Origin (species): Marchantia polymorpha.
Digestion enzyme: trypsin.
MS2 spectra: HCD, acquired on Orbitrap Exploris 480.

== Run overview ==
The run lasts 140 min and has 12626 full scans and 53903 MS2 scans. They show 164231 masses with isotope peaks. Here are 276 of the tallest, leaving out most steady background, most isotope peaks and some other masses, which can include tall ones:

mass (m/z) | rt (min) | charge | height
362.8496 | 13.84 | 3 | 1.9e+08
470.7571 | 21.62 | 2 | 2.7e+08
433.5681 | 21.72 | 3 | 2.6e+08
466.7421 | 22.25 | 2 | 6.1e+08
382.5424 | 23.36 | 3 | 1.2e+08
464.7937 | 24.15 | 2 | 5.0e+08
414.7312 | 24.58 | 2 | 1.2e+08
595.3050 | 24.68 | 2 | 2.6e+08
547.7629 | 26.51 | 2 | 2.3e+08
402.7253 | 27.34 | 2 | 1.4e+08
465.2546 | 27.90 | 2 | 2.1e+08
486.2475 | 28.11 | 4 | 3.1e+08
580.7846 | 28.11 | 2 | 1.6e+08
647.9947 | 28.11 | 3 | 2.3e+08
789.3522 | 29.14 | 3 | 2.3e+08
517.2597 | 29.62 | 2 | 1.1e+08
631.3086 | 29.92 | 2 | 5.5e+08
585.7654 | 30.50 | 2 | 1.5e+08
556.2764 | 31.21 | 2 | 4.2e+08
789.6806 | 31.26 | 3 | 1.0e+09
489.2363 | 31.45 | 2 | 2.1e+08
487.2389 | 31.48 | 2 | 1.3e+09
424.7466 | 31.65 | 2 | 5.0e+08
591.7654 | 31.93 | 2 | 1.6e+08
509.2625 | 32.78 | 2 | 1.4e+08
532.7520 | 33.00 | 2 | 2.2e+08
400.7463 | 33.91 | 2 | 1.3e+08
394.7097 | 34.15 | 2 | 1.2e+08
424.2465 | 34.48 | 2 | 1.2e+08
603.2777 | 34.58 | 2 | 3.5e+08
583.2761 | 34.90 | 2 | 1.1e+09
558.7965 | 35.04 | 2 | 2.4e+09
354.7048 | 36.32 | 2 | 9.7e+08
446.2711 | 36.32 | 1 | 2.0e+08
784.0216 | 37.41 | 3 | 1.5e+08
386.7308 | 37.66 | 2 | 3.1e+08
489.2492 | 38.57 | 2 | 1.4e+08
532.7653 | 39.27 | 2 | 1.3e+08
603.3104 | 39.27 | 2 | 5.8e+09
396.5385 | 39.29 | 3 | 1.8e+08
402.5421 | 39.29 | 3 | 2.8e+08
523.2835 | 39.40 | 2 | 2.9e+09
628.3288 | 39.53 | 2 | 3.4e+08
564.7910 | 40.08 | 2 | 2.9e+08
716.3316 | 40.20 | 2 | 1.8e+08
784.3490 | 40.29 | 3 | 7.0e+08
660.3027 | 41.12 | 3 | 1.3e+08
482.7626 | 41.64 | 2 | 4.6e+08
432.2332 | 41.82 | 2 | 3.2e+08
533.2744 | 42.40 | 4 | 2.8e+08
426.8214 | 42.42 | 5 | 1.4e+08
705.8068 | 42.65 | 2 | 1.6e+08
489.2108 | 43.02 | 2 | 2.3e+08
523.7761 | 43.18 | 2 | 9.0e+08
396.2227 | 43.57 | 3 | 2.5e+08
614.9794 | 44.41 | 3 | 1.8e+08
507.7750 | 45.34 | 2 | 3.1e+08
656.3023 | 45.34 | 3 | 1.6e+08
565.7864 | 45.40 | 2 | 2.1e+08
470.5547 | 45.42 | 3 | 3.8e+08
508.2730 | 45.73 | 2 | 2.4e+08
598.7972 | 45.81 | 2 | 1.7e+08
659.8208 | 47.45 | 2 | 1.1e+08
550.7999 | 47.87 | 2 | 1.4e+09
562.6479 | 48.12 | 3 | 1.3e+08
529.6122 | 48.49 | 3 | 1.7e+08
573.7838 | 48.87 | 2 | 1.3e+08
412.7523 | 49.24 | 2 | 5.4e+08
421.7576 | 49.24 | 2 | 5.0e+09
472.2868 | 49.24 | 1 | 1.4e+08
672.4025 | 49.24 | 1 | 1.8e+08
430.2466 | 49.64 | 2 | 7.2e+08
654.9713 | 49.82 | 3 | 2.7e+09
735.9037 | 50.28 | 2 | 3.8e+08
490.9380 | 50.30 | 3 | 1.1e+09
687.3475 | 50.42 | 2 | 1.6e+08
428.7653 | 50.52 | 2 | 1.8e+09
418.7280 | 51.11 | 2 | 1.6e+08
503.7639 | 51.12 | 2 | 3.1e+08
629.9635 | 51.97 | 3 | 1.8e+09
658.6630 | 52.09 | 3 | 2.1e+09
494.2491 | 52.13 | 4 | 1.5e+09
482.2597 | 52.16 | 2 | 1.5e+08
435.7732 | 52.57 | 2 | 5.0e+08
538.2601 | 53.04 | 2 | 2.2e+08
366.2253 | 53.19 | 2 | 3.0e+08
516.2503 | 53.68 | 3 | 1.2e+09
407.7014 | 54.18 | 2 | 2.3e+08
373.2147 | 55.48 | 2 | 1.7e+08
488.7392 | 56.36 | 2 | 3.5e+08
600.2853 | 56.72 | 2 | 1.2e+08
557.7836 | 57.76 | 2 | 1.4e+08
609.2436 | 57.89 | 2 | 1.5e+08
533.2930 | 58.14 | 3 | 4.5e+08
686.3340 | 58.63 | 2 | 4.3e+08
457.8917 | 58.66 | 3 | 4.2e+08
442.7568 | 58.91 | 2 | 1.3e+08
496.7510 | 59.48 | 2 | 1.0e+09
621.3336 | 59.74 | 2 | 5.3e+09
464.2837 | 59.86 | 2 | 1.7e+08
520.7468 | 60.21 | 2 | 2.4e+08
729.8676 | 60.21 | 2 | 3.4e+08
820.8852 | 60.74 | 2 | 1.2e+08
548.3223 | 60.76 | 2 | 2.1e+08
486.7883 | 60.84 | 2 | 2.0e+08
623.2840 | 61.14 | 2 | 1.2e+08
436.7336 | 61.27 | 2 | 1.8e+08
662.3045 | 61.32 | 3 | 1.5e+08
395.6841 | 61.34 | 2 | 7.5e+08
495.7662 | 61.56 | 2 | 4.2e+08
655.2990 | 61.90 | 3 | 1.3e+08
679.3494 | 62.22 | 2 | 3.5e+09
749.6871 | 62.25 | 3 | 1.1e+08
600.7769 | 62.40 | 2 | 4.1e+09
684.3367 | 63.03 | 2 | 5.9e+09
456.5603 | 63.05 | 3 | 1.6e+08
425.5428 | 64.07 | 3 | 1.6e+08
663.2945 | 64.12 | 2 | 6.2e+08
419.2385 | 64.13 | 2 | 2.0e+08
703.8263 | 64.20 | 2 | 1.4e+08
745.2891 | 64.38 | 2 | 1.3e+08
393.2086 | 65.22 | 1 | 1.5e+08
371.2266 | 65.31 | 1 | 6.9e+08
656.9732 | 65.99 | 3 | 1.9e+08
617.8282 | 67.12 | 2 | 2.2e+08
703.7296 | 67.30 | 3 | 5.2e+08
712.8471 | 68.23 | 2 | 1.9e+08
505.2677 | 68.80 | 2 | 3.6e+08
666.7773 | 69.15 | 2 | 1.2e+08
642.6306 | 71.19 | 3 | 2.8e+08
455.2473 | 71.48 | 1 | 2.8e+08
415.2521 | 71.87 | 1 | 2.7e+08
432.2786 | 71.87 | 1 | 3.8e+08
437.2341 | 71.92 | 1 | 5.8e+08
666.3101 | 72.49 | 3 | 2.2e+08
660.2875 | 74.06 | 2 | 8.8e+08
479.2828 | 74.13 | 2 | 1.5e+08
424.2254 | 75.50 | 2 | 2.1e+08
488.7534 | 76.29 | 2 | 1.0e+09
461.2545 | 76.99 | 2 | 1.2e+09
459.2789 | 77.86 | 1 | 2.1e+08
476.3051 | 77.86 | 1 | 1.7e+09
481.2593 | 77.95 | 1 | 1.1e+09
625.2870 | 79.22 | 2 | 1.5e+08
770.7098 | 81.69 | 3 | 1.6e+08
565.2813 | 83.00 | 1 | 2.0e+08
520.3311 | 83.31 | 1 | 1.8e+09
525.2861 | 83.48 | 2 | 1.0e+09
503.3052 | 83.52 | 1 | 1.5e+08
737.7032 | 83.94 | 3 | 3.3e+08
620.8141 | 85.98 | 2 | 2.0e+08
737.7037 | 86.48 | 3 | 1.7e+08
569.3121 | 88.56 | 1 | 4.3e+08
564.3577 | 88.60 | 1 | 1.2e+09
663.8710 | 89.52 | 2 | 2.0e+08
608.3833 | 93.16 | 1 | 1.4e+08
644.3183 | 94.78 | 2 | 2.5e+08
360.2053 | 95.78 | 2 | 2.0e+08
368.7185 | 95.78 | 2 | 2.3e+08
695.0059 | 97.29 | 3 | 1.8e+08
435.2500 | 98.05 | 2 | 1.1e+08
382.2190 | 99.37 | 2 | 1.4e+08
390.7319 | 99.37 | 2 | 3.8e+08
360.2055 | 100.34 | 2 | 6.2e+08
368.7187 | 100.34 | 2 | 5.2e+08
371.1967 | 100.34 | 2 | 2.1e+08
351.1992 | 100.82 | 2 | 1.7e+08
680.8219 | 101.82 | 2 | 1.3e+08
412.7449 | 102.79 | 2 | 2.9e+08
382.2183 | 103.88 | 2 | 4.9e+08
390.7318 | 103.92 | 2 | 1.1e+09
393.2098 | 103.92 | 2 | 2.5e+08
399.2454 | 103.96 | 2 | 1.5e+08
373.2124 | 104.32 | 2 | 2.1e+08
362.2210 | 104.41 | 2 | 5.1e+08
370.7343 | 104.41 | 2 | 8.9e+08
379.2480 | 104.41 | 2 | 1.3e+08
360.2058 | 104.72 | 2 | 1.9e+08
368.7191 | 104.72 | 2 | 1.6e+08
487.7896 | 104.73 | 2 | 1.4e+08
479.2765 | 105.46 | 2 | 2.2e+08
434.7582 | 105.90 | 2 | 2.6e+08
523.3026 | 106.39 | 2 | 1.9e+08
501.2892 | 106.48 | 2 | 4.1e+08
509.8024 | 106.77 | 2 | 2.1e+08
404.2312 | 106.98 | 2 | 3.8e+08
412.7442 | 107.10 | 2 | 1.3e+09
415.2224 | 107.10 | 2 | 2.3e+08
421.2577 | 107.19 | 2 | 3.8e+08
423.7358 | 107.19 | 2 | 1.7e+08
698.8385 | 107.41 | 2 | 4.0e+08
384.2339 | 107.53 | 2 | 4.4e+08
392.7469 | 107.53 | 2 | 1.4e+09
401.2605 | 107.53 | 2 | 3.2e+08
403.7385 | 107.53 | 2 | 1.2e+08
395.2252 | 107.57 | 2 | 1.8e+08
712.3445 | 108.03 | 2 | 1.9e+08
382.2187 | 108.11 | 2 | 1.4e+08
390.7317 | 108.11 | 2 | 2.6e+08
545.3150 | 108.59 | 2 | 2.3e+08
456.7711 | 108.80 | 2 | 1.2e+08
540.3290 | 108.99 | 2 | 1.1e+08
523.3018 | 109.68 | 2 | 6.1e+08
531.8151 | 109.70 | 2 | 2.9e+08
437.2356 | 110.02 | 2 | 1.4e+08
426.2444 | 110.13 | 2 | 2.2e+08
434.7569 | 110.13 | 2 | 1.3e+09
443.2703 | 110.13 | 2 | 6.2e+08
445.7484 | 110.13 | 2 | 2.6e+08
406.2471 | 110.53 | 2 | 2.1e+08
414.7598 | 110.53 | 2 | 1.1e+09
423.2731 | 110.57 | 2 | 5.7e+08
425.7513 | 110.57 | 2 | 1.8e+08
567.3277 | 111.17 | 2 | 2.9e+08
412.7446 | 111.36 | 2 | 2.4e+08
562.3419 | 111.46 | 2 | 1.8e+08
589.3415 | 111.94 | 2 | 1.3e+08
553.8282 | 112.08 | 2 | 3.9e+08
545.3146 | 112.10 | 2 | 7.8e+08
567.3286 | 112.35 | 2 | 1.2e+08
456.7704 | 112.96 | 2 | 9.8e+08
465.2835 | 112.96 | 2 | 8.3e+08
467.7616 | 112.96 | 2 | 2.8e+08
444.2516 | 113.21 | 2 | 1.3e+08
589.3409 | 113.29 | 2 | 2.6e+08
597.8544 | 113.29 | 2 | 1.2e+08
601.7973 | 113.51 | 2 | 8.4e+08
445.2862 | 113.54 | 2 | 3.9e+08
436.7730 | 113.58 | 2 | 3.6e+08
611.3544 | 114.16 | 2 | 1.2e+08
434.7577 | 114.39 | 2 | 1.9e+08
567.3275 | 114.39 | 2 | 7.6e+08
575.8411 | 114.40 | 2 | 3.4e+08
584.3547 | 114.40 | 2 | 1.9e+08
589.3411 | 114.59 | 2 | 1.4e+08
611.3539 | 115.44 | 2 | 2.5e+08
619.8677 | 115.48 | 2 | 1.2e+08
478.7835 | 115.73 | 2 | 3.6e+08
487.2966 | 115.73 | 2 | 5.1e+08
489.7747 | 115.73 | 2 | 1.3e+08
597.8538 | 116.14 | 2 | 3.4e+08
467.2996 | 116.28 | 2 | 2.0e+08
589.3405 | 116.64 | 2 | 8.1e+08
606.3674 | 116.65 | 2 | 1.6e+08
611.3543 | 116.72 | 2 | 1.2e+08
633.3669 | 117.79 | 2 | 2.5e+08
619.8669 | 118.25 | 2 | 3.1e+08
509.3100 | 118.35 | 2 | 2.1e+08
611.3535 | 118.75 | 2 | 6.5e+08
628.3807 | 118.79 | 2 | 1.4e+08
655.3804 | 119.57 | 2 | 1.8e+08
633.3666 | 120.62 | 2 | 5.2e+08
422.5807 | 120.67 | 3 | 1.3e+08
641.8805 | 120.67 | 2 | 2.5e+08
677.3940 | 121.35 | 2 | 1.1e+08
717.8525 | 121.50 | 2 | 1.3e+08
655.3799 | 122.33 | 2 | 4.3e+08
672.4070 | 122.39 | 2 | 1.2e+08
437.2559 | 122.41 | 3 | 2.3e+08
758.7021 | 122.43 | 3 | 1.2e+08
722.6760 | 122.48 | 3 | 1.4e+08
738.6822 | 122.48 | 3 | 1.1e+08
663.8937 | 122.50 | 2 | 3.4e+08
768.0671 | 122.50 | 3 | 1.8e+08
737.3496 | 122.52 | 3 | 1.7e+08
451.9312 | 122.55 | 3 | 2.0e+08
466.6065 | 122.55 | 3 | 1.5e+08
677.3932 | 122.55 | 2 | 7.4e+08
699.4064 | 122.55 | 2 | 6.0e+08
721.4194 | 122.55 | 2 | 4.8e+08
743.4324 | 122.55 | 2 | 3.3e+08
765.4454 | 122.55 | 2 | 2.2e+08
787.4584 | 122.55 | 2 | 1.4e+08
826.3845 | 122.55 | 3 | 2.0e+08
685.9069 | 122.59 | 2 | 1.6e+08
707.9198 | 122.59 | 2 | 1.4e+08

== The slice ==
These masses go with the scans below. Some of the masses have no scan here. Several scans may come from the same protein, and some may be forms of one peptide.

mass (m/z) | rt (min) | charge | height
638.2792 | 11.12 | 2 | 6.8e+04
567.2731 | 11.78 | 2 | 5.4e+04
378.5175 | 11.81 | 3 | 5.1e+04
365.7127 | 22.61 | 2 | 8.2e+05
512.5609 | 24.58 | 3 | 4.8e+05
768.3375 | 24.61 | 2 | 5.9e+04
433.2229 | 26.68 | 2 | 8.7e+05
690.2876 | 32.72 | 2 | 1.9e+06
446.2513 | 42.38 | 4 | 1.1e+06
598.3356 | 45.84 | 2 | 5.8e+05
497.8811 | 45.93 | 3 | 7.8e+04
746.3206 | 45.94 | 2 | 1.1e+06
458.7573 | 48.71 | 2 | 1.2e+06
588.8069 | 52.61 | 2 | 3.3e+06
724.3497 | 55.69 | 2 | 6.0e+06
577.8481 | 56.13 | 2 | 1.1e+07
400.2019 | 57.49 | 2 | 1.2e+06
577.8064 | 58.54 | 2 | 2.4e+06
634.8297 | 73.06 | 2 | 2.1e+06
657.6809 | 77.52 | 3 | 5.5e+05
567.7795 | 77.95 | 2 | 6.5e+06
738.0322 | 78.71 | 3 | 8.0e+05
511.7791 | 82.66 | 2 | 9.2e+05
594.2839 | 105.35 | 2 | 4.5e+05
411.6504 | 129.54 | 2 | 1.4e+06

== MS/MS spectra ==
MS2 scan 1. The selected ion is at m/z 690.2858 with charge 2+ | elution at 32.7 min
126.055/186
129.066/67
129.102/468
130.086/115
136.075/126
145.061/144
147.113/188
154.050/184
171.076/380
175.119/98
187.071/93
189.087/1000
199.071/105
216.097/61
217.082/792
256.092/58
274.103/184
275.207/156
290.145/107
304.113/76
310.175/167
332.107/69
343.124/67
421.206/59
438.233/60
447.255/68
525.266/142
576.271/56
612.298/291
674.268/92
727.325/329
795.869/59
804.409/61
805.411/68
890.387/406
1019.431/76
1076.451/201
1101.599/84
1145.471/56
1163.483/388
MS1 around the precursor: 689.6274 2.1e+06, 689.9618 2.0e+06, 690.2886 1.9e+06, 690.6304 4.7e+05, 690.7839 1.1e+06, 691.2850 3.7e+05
Fragment matches:
  147.113 y1 +K
  310.175 y2 +Y
  438.233 y3 +Q
  525.266 y4 +S
  612.298 y5 +S
  727.325 y6 +D
  890.387 y7 +Y
  1019.431 y8 +E
  1076.451 y9 +G
  1163.483 y10 +S
  217.082 b2 +SE
  304.113 b3 +S
  129.102 y1-H2O
  130.086 y1-NH3
  421.206 y3-NH3
  1145.471 y10-H2O
  199.071 b2-H2O
  343.124 b4-H2O
  189.087 a2
  145.061 int. SG
  187.071 int. GE
  216.097 int. SQ
  256.092 int. ESG-H2O
  274.103 int. ESG
  136.075 immonium Y
Peptide matches:
  SESGEYDSSQYK (prob. 90%)
Source protein: non-specific serine/threonine protein kinase (AXG93_4170s1090, A0A176VL24)

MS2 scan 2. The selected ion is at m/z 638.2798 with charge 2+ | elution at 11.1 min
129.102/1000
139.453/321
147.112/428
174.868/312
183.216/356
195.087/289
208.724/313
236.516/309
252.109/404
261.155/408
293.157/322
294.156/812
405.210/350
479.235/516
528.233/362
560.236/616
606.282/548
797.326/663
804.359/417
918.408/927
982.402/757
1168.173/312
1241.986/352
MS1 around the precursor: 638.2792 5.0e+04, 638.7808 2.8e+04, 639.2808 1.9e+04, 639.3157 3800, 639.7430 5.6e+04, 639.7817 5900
Fragment matches:
  147.112 y1 +K
  261.155 y2 +N
  405.210 y4 +GS
  797.326 y8
  982.402 y10 +NA
  560.236 y11++ +H
  294.156 b3 +VGH
  479.235 b5 +NA
  804.359 y9-CH4SO
  918.408 y10-CH4SO
  528.233 y11-CH4SO++
  129.102 a2
  606.282 precursor-CH4SO++
  195.087 int. GH
  252.109 int. HN
Peptide matches:
  VGHNAMGGM(ox)GSNK (prob. 55%)
  VGHNAM(ox)GGMGSNK (prob. 35%)
Source protein: non-specific serine/threonine protein kinase (AXG93_4170s1090, A0A176VL24)

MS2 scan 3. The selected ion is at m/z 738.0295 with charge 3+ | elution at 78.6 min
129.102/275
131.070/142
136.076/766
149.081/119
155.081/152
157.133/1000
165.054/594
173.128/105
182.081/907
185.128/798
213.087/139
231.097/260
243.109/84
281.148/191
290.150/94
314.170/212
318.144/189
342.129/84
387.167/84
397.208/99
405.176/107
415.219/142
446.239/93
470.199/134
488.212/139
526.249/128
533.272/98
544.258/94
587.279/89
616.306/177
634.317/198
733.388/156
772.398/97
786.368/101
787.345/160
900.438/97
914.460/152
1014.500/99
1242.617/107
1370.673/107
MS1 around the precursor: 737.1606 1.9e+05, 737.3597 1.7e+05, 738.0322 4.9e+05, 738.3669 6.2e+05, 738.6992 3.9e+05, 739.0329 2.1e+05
Fragment matches:
  182.081 y1 +Y
  281.148 y2 +V
  786.368 y7
  914.460 y8 +K
  185.128 b2 +AL
  314.170 b3 +E
  415.219 b4 +T
  544.258 b5 +E
  787.345 b8 +GAD
  900.438 b9 +L
  397.208 b4-H2O
  526.249 b5-H2O
  157.133 a2
  155.081 int. PG
  213.087 int. ET-H2O
  231.097 int. ET
  243.109 int. NQ
  318.144 int. PGY
  405.176 int. PGYS
  446.239 int. KPGY
  136.076 immonium Y
Peptide matches:
  ALETEGADLNQGVKPGYSTVY (prob. 99%)
Source protein: non-specific serine/threonine protein kinase (AXG93_4170s1090, A0A176VL24)

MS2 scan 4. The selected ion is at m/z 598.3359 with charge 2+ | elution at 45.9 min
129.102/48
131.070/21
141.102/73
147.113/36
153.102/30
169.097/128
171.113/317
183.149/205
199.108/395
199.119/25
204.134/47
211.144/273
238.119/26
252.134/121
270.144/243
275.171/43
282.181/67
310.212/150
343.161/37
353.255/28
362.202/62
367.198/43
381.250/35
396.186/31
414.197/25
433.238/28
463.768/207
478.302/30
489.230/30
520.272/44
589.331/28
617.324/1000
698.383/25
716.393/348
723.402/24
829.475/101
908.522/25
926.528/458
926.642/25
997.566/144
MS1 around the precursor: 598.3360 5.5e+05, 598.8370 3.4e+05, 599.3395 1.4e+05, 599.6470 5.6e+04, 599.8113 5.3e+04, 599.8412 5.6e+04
Fragment matches:
  147.113 y1 +K
  204.134 y2 +G
  275.171 y3 +A
  362.202 y4 +S
  433.238 y5 +A
  520.272 y6 +S
  617.324 y7 +P
  716.393 y8 +V
  829.475 y9 +I
  926.528 y10 +P
  463.768 y10++
  997.566 y11 +A
  199.108 b2 +TP
  270.144 b3 +A
  367.198 b4 +P
  129.102 y1-H2O
  698.383 y8-H2O
  908.522 y10-H2O
  252.134 b3-H2O
  171.113 a2
  589.331 precursor-H2O++
  141.102 int. PA-CO
  169.097 int. PA
  183.149 int. PI-CO
  211.144 int. PI
  282.181 int. API
  310.212 int. PIV
  343.161 int. PSAS
  381.250 int. APIV
  414.197 int. PSASA
  478.302 int. PAPIV
Peptide matches:
  TPAPIVPSASAGK (prob. 99%)
Source protein: Protein transport protein sec16 (AXG93_2490s1400, A0A176W5R0)

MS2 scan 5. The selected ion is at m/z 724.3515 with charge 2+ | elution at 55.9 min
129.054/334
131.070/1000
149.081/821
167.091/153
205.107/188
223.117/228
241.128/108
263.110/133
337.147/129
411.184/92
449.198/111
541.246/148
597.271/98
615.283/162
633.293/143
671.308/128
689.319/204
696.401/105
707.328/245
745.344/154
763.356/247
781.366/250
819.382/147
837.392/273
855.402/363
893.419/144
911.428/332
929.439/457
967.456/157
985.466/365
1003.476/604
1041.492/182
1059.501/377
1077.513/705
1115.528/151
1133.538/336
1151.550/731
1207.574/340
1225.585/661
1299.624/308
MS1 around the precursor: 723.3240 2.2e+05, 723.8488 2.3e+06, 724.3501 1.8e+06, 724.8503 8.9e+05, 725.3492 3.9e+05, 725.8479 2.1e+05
Fragment matches: none
Peptide matches: no peptide assigned

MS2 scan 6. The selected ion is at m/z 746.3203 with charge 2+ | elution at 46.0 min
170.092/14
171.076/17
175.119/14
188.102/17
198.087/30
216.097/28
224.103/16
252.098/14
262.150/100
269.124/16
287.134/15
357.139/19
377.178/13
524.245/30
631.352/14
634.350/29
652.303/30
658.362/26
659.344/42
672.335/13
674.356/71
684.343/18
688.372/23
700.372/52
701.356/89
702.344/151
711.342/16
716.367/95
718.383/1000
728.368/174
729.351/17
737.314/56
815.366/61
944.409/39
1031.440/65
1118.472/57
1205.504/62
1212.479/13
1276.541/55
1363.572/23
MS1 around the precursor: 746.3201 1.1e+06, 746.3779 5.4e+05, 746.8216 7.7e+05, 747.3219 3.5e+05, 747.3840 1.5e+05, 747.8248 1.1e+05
Fragment matches:
  175.119 y1 +R
  262.150 y2 +S
  377.178 y3 +D
  524.245 y4 +F
  652.303 y5 +Q
  815.366 y6 +Y
  944.409 y7 +E
  1031.440 y8 +S
  1118.472 y9 +S
  1205.504 y10 +S
  1276.541 y11 +A
  1363.572 y12 +S
  216.097 b2 +QS
  287.134 b3 +A
  198.087 b2-H2O
  269.124 b3-H2O
  357.139 b4-NH3
  1212.479 b11-H2O
  188.102 a2
  737.314 precursor-H2O++
Peptide matches:
  QSASSSEYQFDSR (prob. 99%)
Source protein: non-specific serine/threonine protein kinase (AXG93_4170s1090, A0A176VL24)

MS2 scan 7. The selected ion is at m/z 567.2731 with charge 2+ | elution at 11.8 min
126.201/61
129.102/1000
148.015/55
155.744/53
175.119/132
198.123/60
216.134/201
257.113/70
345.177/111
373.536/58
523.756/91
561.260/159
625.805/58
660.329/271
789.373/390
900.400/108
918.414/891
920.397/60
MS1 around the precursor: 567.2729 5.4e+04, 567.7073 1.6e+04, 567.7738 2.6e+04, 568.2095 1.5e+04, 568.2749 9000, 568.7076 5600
Fragment matches:
  175.119 y1 +R
  561.260 y4 +EQE
  660.329 y5 +V
  789.373 y6 +E
  918.414 y7 +E
  523.756 y8++ +K
  216.134 b2 +SK
  345.177 b3 +E
  900.400 y7-H2O
  198.123 b2-H2O
Peptide matches:
  SKEEVEQER (prob. 99%)
Source protein: Nucleolar complex protein 2 homolog (AXG93_3233s1090, A0A176WB25)

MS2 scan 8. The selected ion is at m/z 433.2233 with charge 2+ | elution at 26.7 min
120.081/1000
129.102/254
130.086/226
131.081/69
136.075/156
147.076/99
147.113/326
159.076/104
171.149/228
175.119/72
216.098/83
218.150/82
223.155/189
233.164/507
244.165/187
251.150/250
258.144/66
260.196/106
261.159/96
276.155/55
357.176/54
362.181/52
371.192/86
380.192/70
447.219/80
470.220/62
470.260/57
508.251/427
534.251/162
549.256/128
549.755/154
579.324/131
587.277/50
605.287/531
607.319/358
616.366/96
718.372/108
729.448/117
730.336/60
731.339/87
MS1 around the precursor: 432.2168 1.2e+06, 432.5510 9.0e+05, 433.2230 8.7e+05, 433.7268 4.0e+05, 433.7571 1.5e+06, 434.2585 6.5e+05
Fragment matches:
  147.113 y1 +K
  276.155 y2 +E
  447.219 y4 +GN
  534.251 y5 +S
  605.287 y6 +A
  718.372 y7 +L
  261.159 b2 +FL
  129.102 y1-H2O
  130.086 y1-NH3
  258.144 y2-H2O
  587.277 y6-H2O
  233.164 a2
  131.081 int. AS-CO
  159.076 int. AS
  216.098 int. ASG
  120.081 immonium F
Peptide matches:
  FLASGNEK (prob. 95%)
Source protein: Dynamin-type G domain-containing protein (AXG93_1633s1050, A0A176VUA7)
Looks chimeric with: HLEQVIK (2+), giving b2 251.150, y2 260.196, b3 380.192, b4 508.251, b5 607.319, y5 616.366, y6 729.448

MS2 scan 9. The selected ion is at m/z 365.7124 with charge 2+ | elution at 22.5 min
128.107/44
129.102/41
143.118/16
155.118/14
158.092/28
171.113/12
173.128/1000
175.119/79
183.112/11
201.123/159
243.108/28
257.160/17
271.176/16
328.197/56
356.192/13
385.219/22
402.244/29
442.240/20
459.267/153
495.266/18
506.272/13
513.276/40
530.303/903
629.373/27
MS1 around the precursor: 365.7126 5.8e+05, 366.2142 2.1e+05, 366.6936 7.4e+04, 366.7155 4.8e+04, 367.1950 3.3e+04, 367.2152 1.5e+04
Fragment matches:
  175.119 y1 +R
  402.244 y4 +GGL
  459.267 y5 +G
  530.303 y6 +A
  629.373 y7 +V
  201.123 b2 +TV
  158.092 y1-NH3
  271.176 y2-NH3
  328.197 y3-NH3
  385.219 y4-NH3
  442.240 y5-NH3
  513.276 y6-NH3
  183.112 b2-H2O
  173.128 a2
  143.118 int. VA-CO
  171.113 int. VA
  243.108 int. AGGG
Peptide matches:
  TVAGGGLR (prob. 99%)
Source protein: non-specific serine/threonine protein kinase (AXG93_4170s1090, A0A176VL24)

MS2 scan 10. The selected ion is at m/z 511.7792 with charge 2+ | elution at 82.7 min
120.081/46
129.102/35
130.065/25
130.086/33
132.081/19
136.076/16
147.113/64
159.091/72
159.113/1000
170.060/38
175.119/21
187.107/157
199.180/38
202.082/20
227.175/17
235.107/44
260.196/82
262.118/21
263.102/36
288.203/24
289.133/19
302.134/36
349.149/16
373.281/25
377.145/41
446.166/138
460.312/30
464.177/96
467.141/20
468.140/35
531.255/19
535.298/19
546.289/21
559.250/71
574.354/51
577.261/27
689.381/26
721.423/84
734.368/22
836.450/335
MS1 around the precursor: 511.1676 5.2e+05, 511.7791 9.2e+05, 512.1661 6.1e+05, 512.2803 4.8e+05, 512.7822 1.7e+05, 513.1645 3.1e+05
Fragment matches:
  147.113 y1 +K
  260.196 y2 +L
  373.281 y3 +I
  460.312 y4 +S
  574.354 y5 +N
  721.423 y6 +F
  836.450 y7 +D
  187.107 b2 +SV
  302.134 b3 +D
  129.102 y1-H2O
  130.086 y1-NH3
  159.113 a2
  199.180 int. IL-CO
  202.082 int. NS
  227.175 int. IL
  235.107 int. DF-CO
  262.118 int. FN
  263.102 int. DF
  349.149 int. FNS
  377.145 int. DFN
  464.177 int. DFNS
  120.081 immonium F
Peptide matches:
  SVDFNSILK (prob. 99%)
Source protein: Nucleolar complex protein 2 homolog (AXG93_3233s1090, A0A176WB25)

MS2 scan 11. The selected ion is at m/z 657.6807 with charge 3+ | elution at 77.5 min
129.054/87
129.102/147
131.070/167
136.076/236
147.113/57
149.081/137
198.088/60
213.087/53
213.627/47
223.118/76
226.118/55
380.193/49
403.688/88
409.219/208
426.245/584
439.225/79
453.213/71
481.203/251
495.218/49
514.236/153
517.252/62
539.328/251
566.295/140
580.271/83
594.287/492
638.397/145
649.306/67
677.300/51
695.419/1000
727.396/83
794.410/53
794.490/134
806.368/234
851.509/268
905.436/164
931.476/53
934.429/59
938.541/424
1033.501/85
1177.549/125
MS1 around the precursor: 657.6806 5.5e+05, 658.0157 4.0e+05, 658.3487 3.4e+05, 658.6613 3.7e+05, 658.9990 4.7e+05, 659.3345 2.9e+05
Fragment matches:
  426.245 y4
  213.627 y4++
  539.328 y5 +I
  638.397 y6 +V
  695.419 y7 +G
  794.490 y8 +V
  851.509 y9 +G
  938.541 y10 +S
  481.203 b4
  594.287 b5 +I
  806.368 b7 +PD
  403.688 b7++
  905.436 b8 +V
  1033.501 b9 +Q
  517.252 b9++
  1177.549 b11 +SG
  409.219 y4-NH3
  580.271 b11-H2O++
  566.295 a5
  213.087 int. PD
  380.193 int. EHI
  495.218 int. DEHI
Peptide matches:
  VDEHIPDVQSGVGVIPGPR (prob. 99%)
Source protein: Protein transport protein sec16 (AXG93_2490s1400, A0A176W5R0)

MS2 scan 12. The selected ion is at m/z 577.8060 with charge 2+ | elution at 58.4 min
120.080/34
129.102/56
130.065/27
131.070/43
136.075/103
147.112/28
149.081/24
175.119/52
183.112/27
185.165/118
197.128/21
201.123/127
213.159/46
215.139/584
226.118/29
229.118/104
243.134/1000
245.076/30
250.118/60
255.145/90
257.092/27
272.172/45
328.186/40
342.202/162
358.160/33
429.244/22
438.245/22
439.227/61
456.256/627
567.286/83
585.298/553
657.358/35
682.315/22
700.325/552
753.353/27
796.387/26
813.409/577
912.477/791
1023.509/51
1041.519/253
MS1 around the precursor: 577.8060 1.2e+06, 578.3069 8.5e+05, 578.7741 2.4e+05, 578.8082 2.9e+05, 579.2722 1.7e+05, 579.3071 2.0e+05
Fragment matches:
  175.119 y1 +R
  272.172 y2 +P
  456.256 y4 +PS
  585.298 y5 +E
  700.325 y6 +D
  813.409 y7 +L
  912.477 y8 +V
  1041.519 y9 +E
  243.134 b2 +IE
  342.202 b3 +V
  255.145 y2-NH3
  438.245 y4-H2O
  439.227 y4-NH3
  567.286 y5-H2O
  682.315 y6-H2O
  796.387 y7-NH3
  1023.509 y9-H2O
  215.139 a2
  185.165 int. VL-CO
  201.123 int. EV-CO
  213.159 int. VL
  229.118 int. EV
  245.076 int. DE
  328.186 int. VLD
  358.160 int. LDE
Peptide matches:
  IEVLDEPSPR (prob. 99%)
Source protein: non-specific serine/threonine protein kinase (AXG93_4170s1090, A0A176VL24)

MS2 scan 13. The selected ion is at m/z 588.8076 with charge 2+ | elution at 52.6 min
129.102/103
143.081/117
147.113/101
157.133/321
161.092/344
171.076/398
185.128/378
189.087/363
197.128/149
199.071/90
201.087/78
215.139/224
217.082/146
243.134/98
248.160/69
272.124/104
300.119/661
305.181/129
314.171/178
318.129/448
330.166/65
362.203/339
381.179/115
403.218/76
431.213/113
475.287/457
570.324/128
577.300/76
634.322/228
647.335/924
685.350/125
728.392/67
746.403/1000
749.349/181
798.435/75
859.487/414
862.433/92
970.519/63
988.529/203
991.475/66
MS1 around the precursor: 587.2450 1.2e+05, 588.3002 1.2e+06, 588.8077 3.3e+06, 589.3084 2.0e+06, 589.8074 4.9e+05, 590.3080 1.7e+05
Fragment matches:
  147.113 y1 +K
  248.160 y2 +T
  305.181 y3 +G
  362.203 y4 +G
  475.287 y5 +I
  647.335 y7 +GD
  746.403 y8 +V
  859.487 y9 +I
  988.529 y10 +E
  189.087 b2 +TS
  318.129 b3 +E
  431.213 b4 +I
  129.102 y1-H2O
  728.392 y8-H2O
  970.519 y10-H2O
  171.076 b2-H2O
  300.119 b3-H2O
  161.092 a2
  403.218 a4
  199.071 int. SE-H2O
  215.139 int. EI-CO
  217.082 int. SE
  243.134 int. EI
  272.124 int. VGD
  330.166 int. SEI
Peptide matches:
  TSEIVGDIGGTK (prob. 99%)
Source protein: Nucleolar complex protein 2 homolog (AXG93_3233s1090, A0A176WB25)

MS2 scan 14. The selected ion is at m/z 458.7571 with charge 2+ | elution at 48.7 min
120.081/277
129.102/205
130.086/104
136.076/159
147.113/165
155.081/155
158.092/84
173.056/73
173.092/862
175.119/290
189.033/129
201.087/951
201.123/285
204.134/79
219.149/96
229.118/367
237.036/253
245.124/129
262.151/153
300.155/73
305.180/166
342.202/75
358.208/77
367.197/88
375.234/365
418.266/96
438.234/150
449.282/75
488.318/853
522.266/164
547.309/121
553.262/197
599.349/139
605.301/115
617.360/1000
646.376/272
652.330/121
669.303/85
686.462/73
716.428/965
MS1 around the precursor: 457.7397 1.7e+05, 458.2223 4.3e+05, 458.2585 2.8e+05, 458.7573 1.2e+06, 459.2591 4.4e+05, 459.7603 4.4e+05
Fragment matches:
  175.119 y1 +R
  262.151 y2 +S
  375.234 y3 +I
  488.318 y4 +I
  617.360 y5 +E
  716.428 y6 +V
  201.087 b2 +AE
  300.155 b3 +V
  158.092 y1-NH3
  245.124 y2-NH3
  358.208 y3-NH3
  599.349 y5-H2O
  173.092 a2
  201.123 int. IS
  229.118 int. EV
  342.202 int. VEI
Peptide matches:
  AEVEIISR (prob. 99%)
Source protein: non-specific serine/threonine protein kinase (AXG93_4170s1090, A0A176VL24)

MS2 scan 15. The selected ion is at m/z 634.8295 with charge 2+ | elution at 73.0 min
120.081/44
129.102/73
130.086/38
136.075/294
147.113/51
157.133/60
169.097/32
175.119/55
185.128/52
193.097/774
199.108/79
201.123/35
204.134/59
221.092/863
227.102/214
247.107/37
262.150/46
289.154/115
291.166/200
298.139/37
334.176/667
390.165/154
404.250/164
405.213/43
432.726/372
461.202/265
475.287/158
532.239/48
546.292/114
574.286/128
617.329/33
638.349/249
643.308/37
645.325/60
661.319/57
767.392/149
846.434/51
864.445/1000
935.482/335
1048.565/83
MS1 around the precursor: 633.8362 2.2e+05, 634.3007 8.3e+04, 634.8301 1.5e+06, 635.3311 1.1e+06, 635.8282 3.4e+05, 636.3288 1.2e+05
Fragment matches:
  147.113 y1 +K
  204.134 y2 +G
  291.166 y3 +S
  404.250 y4 +L
  475.287 y5 +A
  638.349 y6 +Y
  767.392 y7 +E
  864.445 y8 +P
  432.726 y8++
  935.482 y9 +A
  1048.565 y10 +L
  221.092 b2 +GY
  334.176 b3 +L
  405.213 b4 +A
  129.102 y1-H2O
  130.086 y1-NH3
  846.434 y8-H2O
  193.097 a2
  157.133 int. LA-CO
  169.097 int. AP
  185.128 int. LA
  199.108 int. PE-CO
  201.123 int. LS
  227.102 int. PE
  298.139 int. APE
  390.165 int. PEY
  461.202 int. APEY
  574.286 int. PEYAL
  661.319 int. PEYALS
  136.075 immonium Y
Peptide matches:
  GYLAPEYALSGK (prob. 99%)
Source protein: non-specific serine/threonine protein kinase (AXG93_4170s1090, A0A176VL24)

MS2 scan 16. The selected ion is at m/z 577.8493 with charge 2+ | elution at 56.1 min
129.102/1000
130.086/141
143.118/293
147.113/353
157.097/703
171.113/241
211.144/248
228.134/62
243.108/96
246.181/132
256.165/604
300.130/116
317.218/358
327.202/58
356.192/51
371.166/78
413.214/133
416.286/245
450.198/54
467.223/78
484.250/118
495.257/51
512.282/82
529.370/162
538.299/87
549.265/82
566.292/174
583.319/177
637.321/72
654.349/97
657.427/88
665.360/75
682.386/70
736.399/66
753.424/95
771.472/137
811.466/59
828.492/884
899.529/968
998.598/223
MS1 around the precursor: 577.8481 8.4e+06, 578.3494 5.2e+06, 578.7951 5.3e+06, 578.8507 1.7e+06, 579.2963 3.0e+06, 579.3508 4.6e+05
Fragment matches:
  147.113 y1 +K
  246.181 y2 +V
  317.218 y3 +A
  416.286 y4 +V
  529.370 y5 +L
  657.427 y6 +Q
  771.472 y7 +N
  828.492 y8 +G
  899.529 y9 +A
  998.598 y10 +V
  157.097 b2 +GV
  256.165 b3 +V
  327.202 b4 +A
  130.086 y1-NH3
  811.466 y8-NH3
  129.102 a2
  143.118 int. VA-CO
  171.113 int. VA
  228.134 int. VAG
  243.108 int. NQ
  300.130 int. GNQ
  356.192 int. NQL
  371.166 int. AGNQ
  413.214 int. GNQL
Peptide matches:
  GVVAGNQLVAVK (prob. 99%)
Source protein: non-specific serine/threonine protein kinase (AXG93_4170s1090, A0A176VL24)

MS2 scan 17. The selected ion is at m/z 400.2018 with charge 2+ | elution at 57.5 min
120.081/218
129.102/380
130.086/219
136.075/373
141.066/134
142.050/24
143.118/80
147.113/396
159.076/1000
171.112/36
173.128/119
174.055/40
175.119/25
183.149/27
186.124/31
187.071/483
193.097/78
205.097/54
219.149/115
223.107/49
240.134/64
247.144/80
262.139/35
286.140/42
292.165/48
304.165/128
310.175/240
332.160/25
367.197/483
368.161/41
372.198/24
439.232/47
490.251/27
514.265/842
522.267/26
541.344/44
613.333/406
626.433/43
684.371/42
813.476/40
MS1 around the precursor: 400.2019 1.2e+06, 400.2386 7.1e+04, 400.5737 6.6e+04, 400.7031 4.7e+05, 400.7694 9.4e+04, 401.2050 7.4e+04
Fragment matches:
  147.113 y1 +K
  310.175 y2 +Y
  367.197 y3 +G
  514.265 y4 +F
  613.333 y5 +V
  684.371 y6 +A
  187.071 b2 +DA
  286.140 b3 +V
  129.102 y1-H2O
  130.086 y1-NH3
  292.165 y2-H2O
  159.076 a2
  143.118 int. AV-CO
  171.112 int. AV
  205.097 int. FG
  219.149 int. VF-CO
  247.144 int. VF
  304.165 int. VFG
  368.161 int. FGY
  120.081 immonium F
  136.075 immonium Y
Peptide matches:
  DAVFGYK (prob. 99%)
Source protein: L-threonate dehydrogenase (AXG93_4888s1040, A0A176VKK1)

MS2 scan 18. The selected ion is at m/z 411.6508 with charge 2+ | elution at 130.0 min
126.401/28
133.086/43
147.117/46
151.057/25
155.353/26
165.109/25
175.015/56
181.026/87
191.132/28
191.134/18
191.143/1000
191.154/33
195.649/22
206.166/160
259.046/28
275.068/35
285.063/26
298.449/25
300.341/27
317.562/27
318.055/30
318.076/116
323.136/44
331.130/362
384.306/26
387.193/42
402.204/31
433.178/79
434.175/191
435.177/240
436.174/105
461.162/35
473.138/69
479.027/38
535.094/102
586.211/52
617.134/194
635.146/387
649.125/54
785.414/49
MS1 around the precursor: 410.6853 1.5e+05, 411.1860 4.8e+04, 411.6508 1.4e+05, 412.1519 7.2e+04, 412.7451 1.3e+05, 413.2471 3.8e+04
Fragment matches: none
Peptide matches: unassigned

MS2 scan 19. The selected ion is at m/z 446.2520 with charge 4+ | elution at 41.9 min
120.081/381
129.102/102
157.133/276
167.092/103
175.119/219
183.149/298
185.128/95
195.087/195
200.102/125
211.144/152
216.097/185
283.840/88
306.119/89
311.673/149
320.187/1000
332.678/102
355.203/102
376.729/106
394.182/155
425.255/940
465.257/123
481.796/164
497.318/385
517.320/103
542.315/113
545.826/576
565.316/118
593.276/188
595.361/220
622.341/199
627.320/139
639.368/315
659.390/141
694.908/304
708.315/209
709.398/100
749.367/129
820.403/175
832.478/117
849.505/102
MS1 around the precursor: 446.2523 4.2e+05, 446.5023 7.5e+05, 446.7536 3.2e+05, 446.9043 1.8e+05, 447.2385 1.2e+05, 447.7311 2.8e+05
Fragment matches:
  175.119 y1 +R
  542.315 y4 +PNR
  639.368 y5 +P
  320.187 y5++
  376.729 y6++ +L
  849.505 y7 +P
  425.255 y7++
  283.840 y7+++
  481.796 y8++ +L
  517.320 y9++ +A
  545.826 y10++ +G
  595.361 y11++ +V
  659.390 y12++ +Q
  694.908 y13++ +A
  200.102 b2 +AQ
  394.182 b4 +GH
  593.276 b6 +AQ
  749.367 b8 +VG
  820.403 b9 +A
  622.341 y5-NH3
  311.673 y5-NH3++
  832.478 y7-NH3
  157.133 int. AL-CO
  167.092 int. GH-CO
  183.149 int. LP-CO
  185.128 int. AL
  195.087 int. GH
  211.144 int. LP
  465.257 int. PPNR
Peptide matches:
  AQGHAQVGALPLPPNRR (prob. 99%)
Source protein: non-specific serine/threonine protein kinase (AXG93_4170s1090, A0A176VL24)

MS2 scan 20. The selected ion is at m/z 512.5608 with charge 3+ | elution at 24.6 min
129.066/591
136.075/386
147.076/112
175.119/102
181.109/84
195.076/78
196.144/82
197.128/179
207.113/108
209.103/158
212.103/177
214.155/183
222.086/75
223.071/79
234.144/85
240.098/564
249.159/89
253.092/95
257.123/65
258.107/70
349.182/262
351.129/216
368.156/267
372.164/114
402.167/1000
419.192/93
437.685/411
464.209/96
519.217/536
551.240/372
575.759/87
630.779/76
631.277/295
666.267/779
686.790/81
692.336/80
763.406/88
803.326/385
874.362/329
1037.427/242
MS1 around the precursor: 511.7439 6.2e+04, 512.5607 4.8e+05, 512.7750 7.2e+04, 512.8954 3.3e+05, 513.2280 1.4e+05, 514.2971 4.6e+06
Fragment matches:
  175.119 y1 +R
  349.182 y3 +SS
  464.209 y4 +D
  551.240 y5 +S
  666.267 y6 +D
  803.326 y7 +H
  402.167 y7++
  874.362 y8 +A
  437.685 y8++
  1037.427 y9 +Y
  519.217 y9++
  575.759 y10++ +I
  258.107 b2 +EQ
  630.779 y11-H2O++
  631.277 y11-NH3++
  240.098 b2-H2O
  368.156 b3-H2O
  181.109 int. AH-CO
  209.103 int. AH
  253.092 int. HD
  257.123 int. QQ
  372.164 int. YAH
  136.075 immonium Y
Peptide matches:
  EQQIYAHDSDSSR (prob. 99%)
Source protein: non-specific serine/threonine protein kinase (AXG93_4170s1090, A0A176VL24)

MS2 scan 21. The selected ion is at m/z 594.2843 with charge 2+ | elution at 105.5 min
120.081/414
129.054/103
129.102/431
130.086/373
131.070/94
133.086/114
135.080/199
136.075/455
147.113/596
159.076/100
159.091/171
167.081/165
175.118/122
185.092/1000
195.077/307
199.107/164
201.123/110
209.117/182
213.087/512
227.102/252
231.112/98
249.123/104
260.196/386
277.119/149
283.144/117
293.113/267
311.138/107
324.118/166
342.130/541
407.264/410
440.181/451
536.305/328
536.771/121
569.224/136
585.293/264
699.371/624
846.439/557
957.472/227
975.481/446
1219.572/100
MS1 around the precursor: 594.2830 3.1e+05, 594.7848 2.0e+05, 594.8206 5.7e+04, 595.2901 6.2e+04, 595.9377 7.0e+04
Fragment matches:
  147.113 y1 +K
  260.196 y2 +L
  407.264 y3 +F
  536.305 y4 +E
  699.371 y5 +Y
  846.439 y6 +F
  975.481 y7 +E
  536.771 y8++ +P
  213.087 b2 +DP
  342.130 b3 +E
  129.102 y1-H2O
  130.086 y1-NH3
  957.472 y7-H2O
  195.077 b2-H2O
  324.118 b3-H2O
  185.092 a2
  199.107 int. PE-CO
  227.102 int. PE
  249.123 int. EF-CO
  277.119 int. EF
  283.144 int. FY-CO
  293.113 int. YE
  311.138 int. FY
  440.181 int. EFY
  569.224 int. EFYE
  120.081 immonium F
  136.075 immonium Y
Peptide matches:
  DPEFYEFLK (prob. 99%)
Source protein: Nucleolar complex protein 2 homolog (AXG93_3233s1090, A0A176WB25)

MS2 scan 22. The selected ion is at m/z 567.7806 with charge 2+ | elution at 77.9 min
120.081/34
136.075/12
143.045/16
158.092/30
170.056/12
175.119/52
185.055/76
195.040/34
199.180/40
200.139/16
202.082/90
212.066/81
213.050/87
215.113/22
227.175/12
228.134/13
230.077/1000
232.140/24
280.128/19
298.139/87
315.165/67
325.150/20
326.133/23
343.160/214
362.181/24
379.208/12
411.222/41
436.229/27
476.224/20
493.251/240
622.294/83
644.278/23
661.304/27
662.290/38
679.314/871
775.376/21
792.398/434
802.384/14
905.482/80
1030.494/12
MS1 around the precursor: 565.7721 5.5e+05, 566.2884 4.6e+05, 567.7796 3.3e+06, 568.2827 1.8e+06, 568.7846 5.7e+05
Fragment matches:
  175.119 y1 +R
  232.140 y2 +G
  379.208 y3 +F
  436.229 y4 +G
  493.251 y5 +G
  622.294 y6 +E
  679.314 y7 +G
  792.398 y8 +L
  905.482 y9 +L
  230.077 b2 +DN
  343.160 b3 +L
  158.092 y1-NH3
  215.113 y2-NH3
  362.181 y3-NH3
  476.224 y5-NH3
  661.304 y7-H2O
  662.290 y7-NH3
  775.376 y8-NH3
  212.066 b2-H2O
  213.050 b2-NH3
  325.150 b3-H2O
  326.133 b3-NH3
  202.082 a2
  315.165 a3
  199.180 int. LL-CO
  200.139 int. NL-CO
  227.175 int. LL
  228.134 int. NL
  120.081 immonium F
Peptide matches:
  DNLLGEGGFGR (prob. 99%)
Source protein: non-specific serine/threonine protein kinase (AXG93_4170s1090, A0A176VL24)

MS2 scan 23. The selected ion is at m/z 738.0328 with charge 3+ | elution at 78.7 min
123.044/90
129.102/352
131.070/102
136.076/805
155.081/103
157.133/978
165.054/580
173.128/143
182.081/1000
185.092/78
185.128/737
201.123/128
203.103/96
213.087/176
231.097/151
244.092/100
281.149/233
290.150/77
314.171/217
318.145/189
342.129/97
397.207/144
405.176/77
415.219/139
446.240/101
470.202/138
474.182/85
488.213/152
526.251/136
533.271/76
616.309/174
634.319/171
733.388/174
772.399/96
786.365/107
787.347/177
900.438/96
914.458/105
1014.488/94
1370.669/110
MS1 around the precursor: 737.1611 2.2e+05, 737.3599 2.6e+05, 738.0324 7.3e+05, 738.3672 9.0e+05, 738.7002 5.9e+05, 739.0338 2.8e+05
The same precursor as scan 3 and at about the same time. Recurring here: that scan's b3, b4, b8, b9, y1, y2, y7 and y8.
Fragment matches:
  182.081 y1 +Y
  281.149 y2 +V
  786.365 y7
  914.458 y8 +K
  185.128 b2 +AL
  314.171 b3 +E
  415.219 b4 +T
  787.347 b8
  900.438 b9 +L
  397.207 b4-H2O
  526.251 b5-H2O
  157.133 a2
  155.081 int. PG
  173.128 int. TV-CO
  201.123 int. TV
  203.103 int. ET-CO
  213.087 int. ET-H2O
  231.097 int. ET
  244.092 int. GAD
  318.145 int. PGY
  405.176 int. PGYS
  446.240 int. KPGY
  136.076 immonium Y
Peptide matches:
  ALETEGADLNQGVKPGYSTVY (prob. 90%)
Source protein: non-specific serine/threonine protein kinase (AXG93_4170s1090, A0A176VL24)

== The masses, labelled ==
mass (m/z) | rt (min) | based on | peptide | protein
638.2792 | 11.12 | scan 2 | VGHNAMGGM(ox)GSNK (site uncertain) | non-specific serine/threonine protein kinase (A0A176VL24)
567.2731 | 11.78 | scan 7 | SKEEVEQER | Nucleolar complex protein 2 homolog (A0A176WB25)
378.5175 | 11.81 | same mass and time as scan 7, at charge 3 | SKEEVEQER | Nucleolar complex protein 2 homolog (A0A176WB25)
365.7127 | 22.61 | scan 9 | TVAGGGLR | non-specific serine/threonine protein kinase (A0A176VL24)
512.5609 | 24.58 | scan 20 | EQQIYAHDSDSSR | non-specific serine/threonine protein kinase (A0A176VL24)
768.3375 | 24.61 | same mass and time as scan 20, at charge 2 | EQQIYAHDSDSSR | non-specific serine/threonine protein kinase (A0A176VL24)
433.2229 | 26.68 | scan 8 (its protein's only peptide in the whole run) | FLASGNEK | Dynamin-type G domain-containing protein (A0A176VUA7) (rests on one peptide)
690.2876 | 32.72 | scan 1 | SESGEYDSSQYK | non-specific serine/threonine protein kinase (A0A176VL24)
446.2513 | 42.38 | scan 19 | AQGHAQVGALPLPPNRR | non-specific serine/threonine protein kinase (A0A176VL24)
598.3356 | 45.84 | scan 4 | TPAPIVPSASAGK | Protein transport protein sec16 (A0A176W5R0)
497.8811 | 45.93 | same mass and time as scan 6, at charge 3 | QSASSSEYQFDSR | non-specific serine/threonine protein kinase (A0A176VL24)
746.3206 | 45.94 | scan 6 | QSASSSEYQFDSR | non-specific serine/threonine protein kinase (A0A176VL24)
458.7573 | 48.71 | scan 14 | AEVEIISR | non-specific serine/threonine protein kinase (A0A176VL24)
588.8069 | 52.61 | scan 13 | TSEIVGDIGGTK | Nucleolar complex protein 2 homolog (A0A176WB25)
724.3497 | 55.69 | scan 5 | unassigned | -
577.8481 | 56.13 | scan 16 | GVVAGNQLVAVK | non-specific serine/threonine protein kinase (A0A176VL24)
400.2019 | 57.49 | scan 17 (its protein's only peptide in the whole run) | DAVFGYK | L-threonate dehydrogenase (A0A176VKK1) (rests on one peptide)
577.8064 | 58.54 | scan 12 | IEVLDEPSPR | non-specific serine/threonine protein kinase (A0A176VL24)
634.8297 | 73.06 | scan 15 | GYLAPEYALSGK | non-specific serine/threonine protein kinase (A0A176VL24)
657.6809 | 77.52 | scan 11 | VDEHIPDVQSGVGVIPGPR | Protein transport protein sec16 (A0A176W5R0)
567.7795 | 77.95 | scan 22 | DNLLGEGGFGR | non-specific serine/threonine protein kinase (A0A176VL24)
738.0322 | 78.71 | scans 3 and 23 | ALETEGADLNQGVKPGYSTVY | non-specific serine/threonine protein kinase (A0A176VL24)
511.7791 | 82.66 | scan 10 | SVDFNSILK | Nucleolar complex protein 2 homolog (A0A176WB25)
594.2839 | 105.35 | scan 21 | DPEFYEFLK | Nucleolar complex protein 2 homolog (A0A176WB25)
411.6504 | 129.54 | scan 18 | unassigned | -

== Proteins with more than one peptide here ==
- Scans 1, 2, 3, 6, 9, 12, 14, 15, 16, 19, 20, 22 and 23: 12 peptides of non-specific serine/threonine protein kinase (AXG93_4170s1090, A0A176VL24). These scans cover residues 110-122, 203-213, 217-228, 243-250, 365-376, 472-492, 496-507, 539-551, 577-589, 596-605 and 610-634 of its 725 residues.
- Scans 4 and 11: 2 peptides of Protein transport protein sec16 (AXG93_2490s1400, A0A176W5R0). These scans cover residues 1310-1322 and 1425-1443 of its 1733 residues.
- Scans 7, 10, 13 and 21: 4 peptides of Nucleolar complex protein 2 homolog (AXG93_3233s1090, A0A176WB25). These scans cover residues 89-97, 500-508, 638-649 and 703-711 of its 816 residues.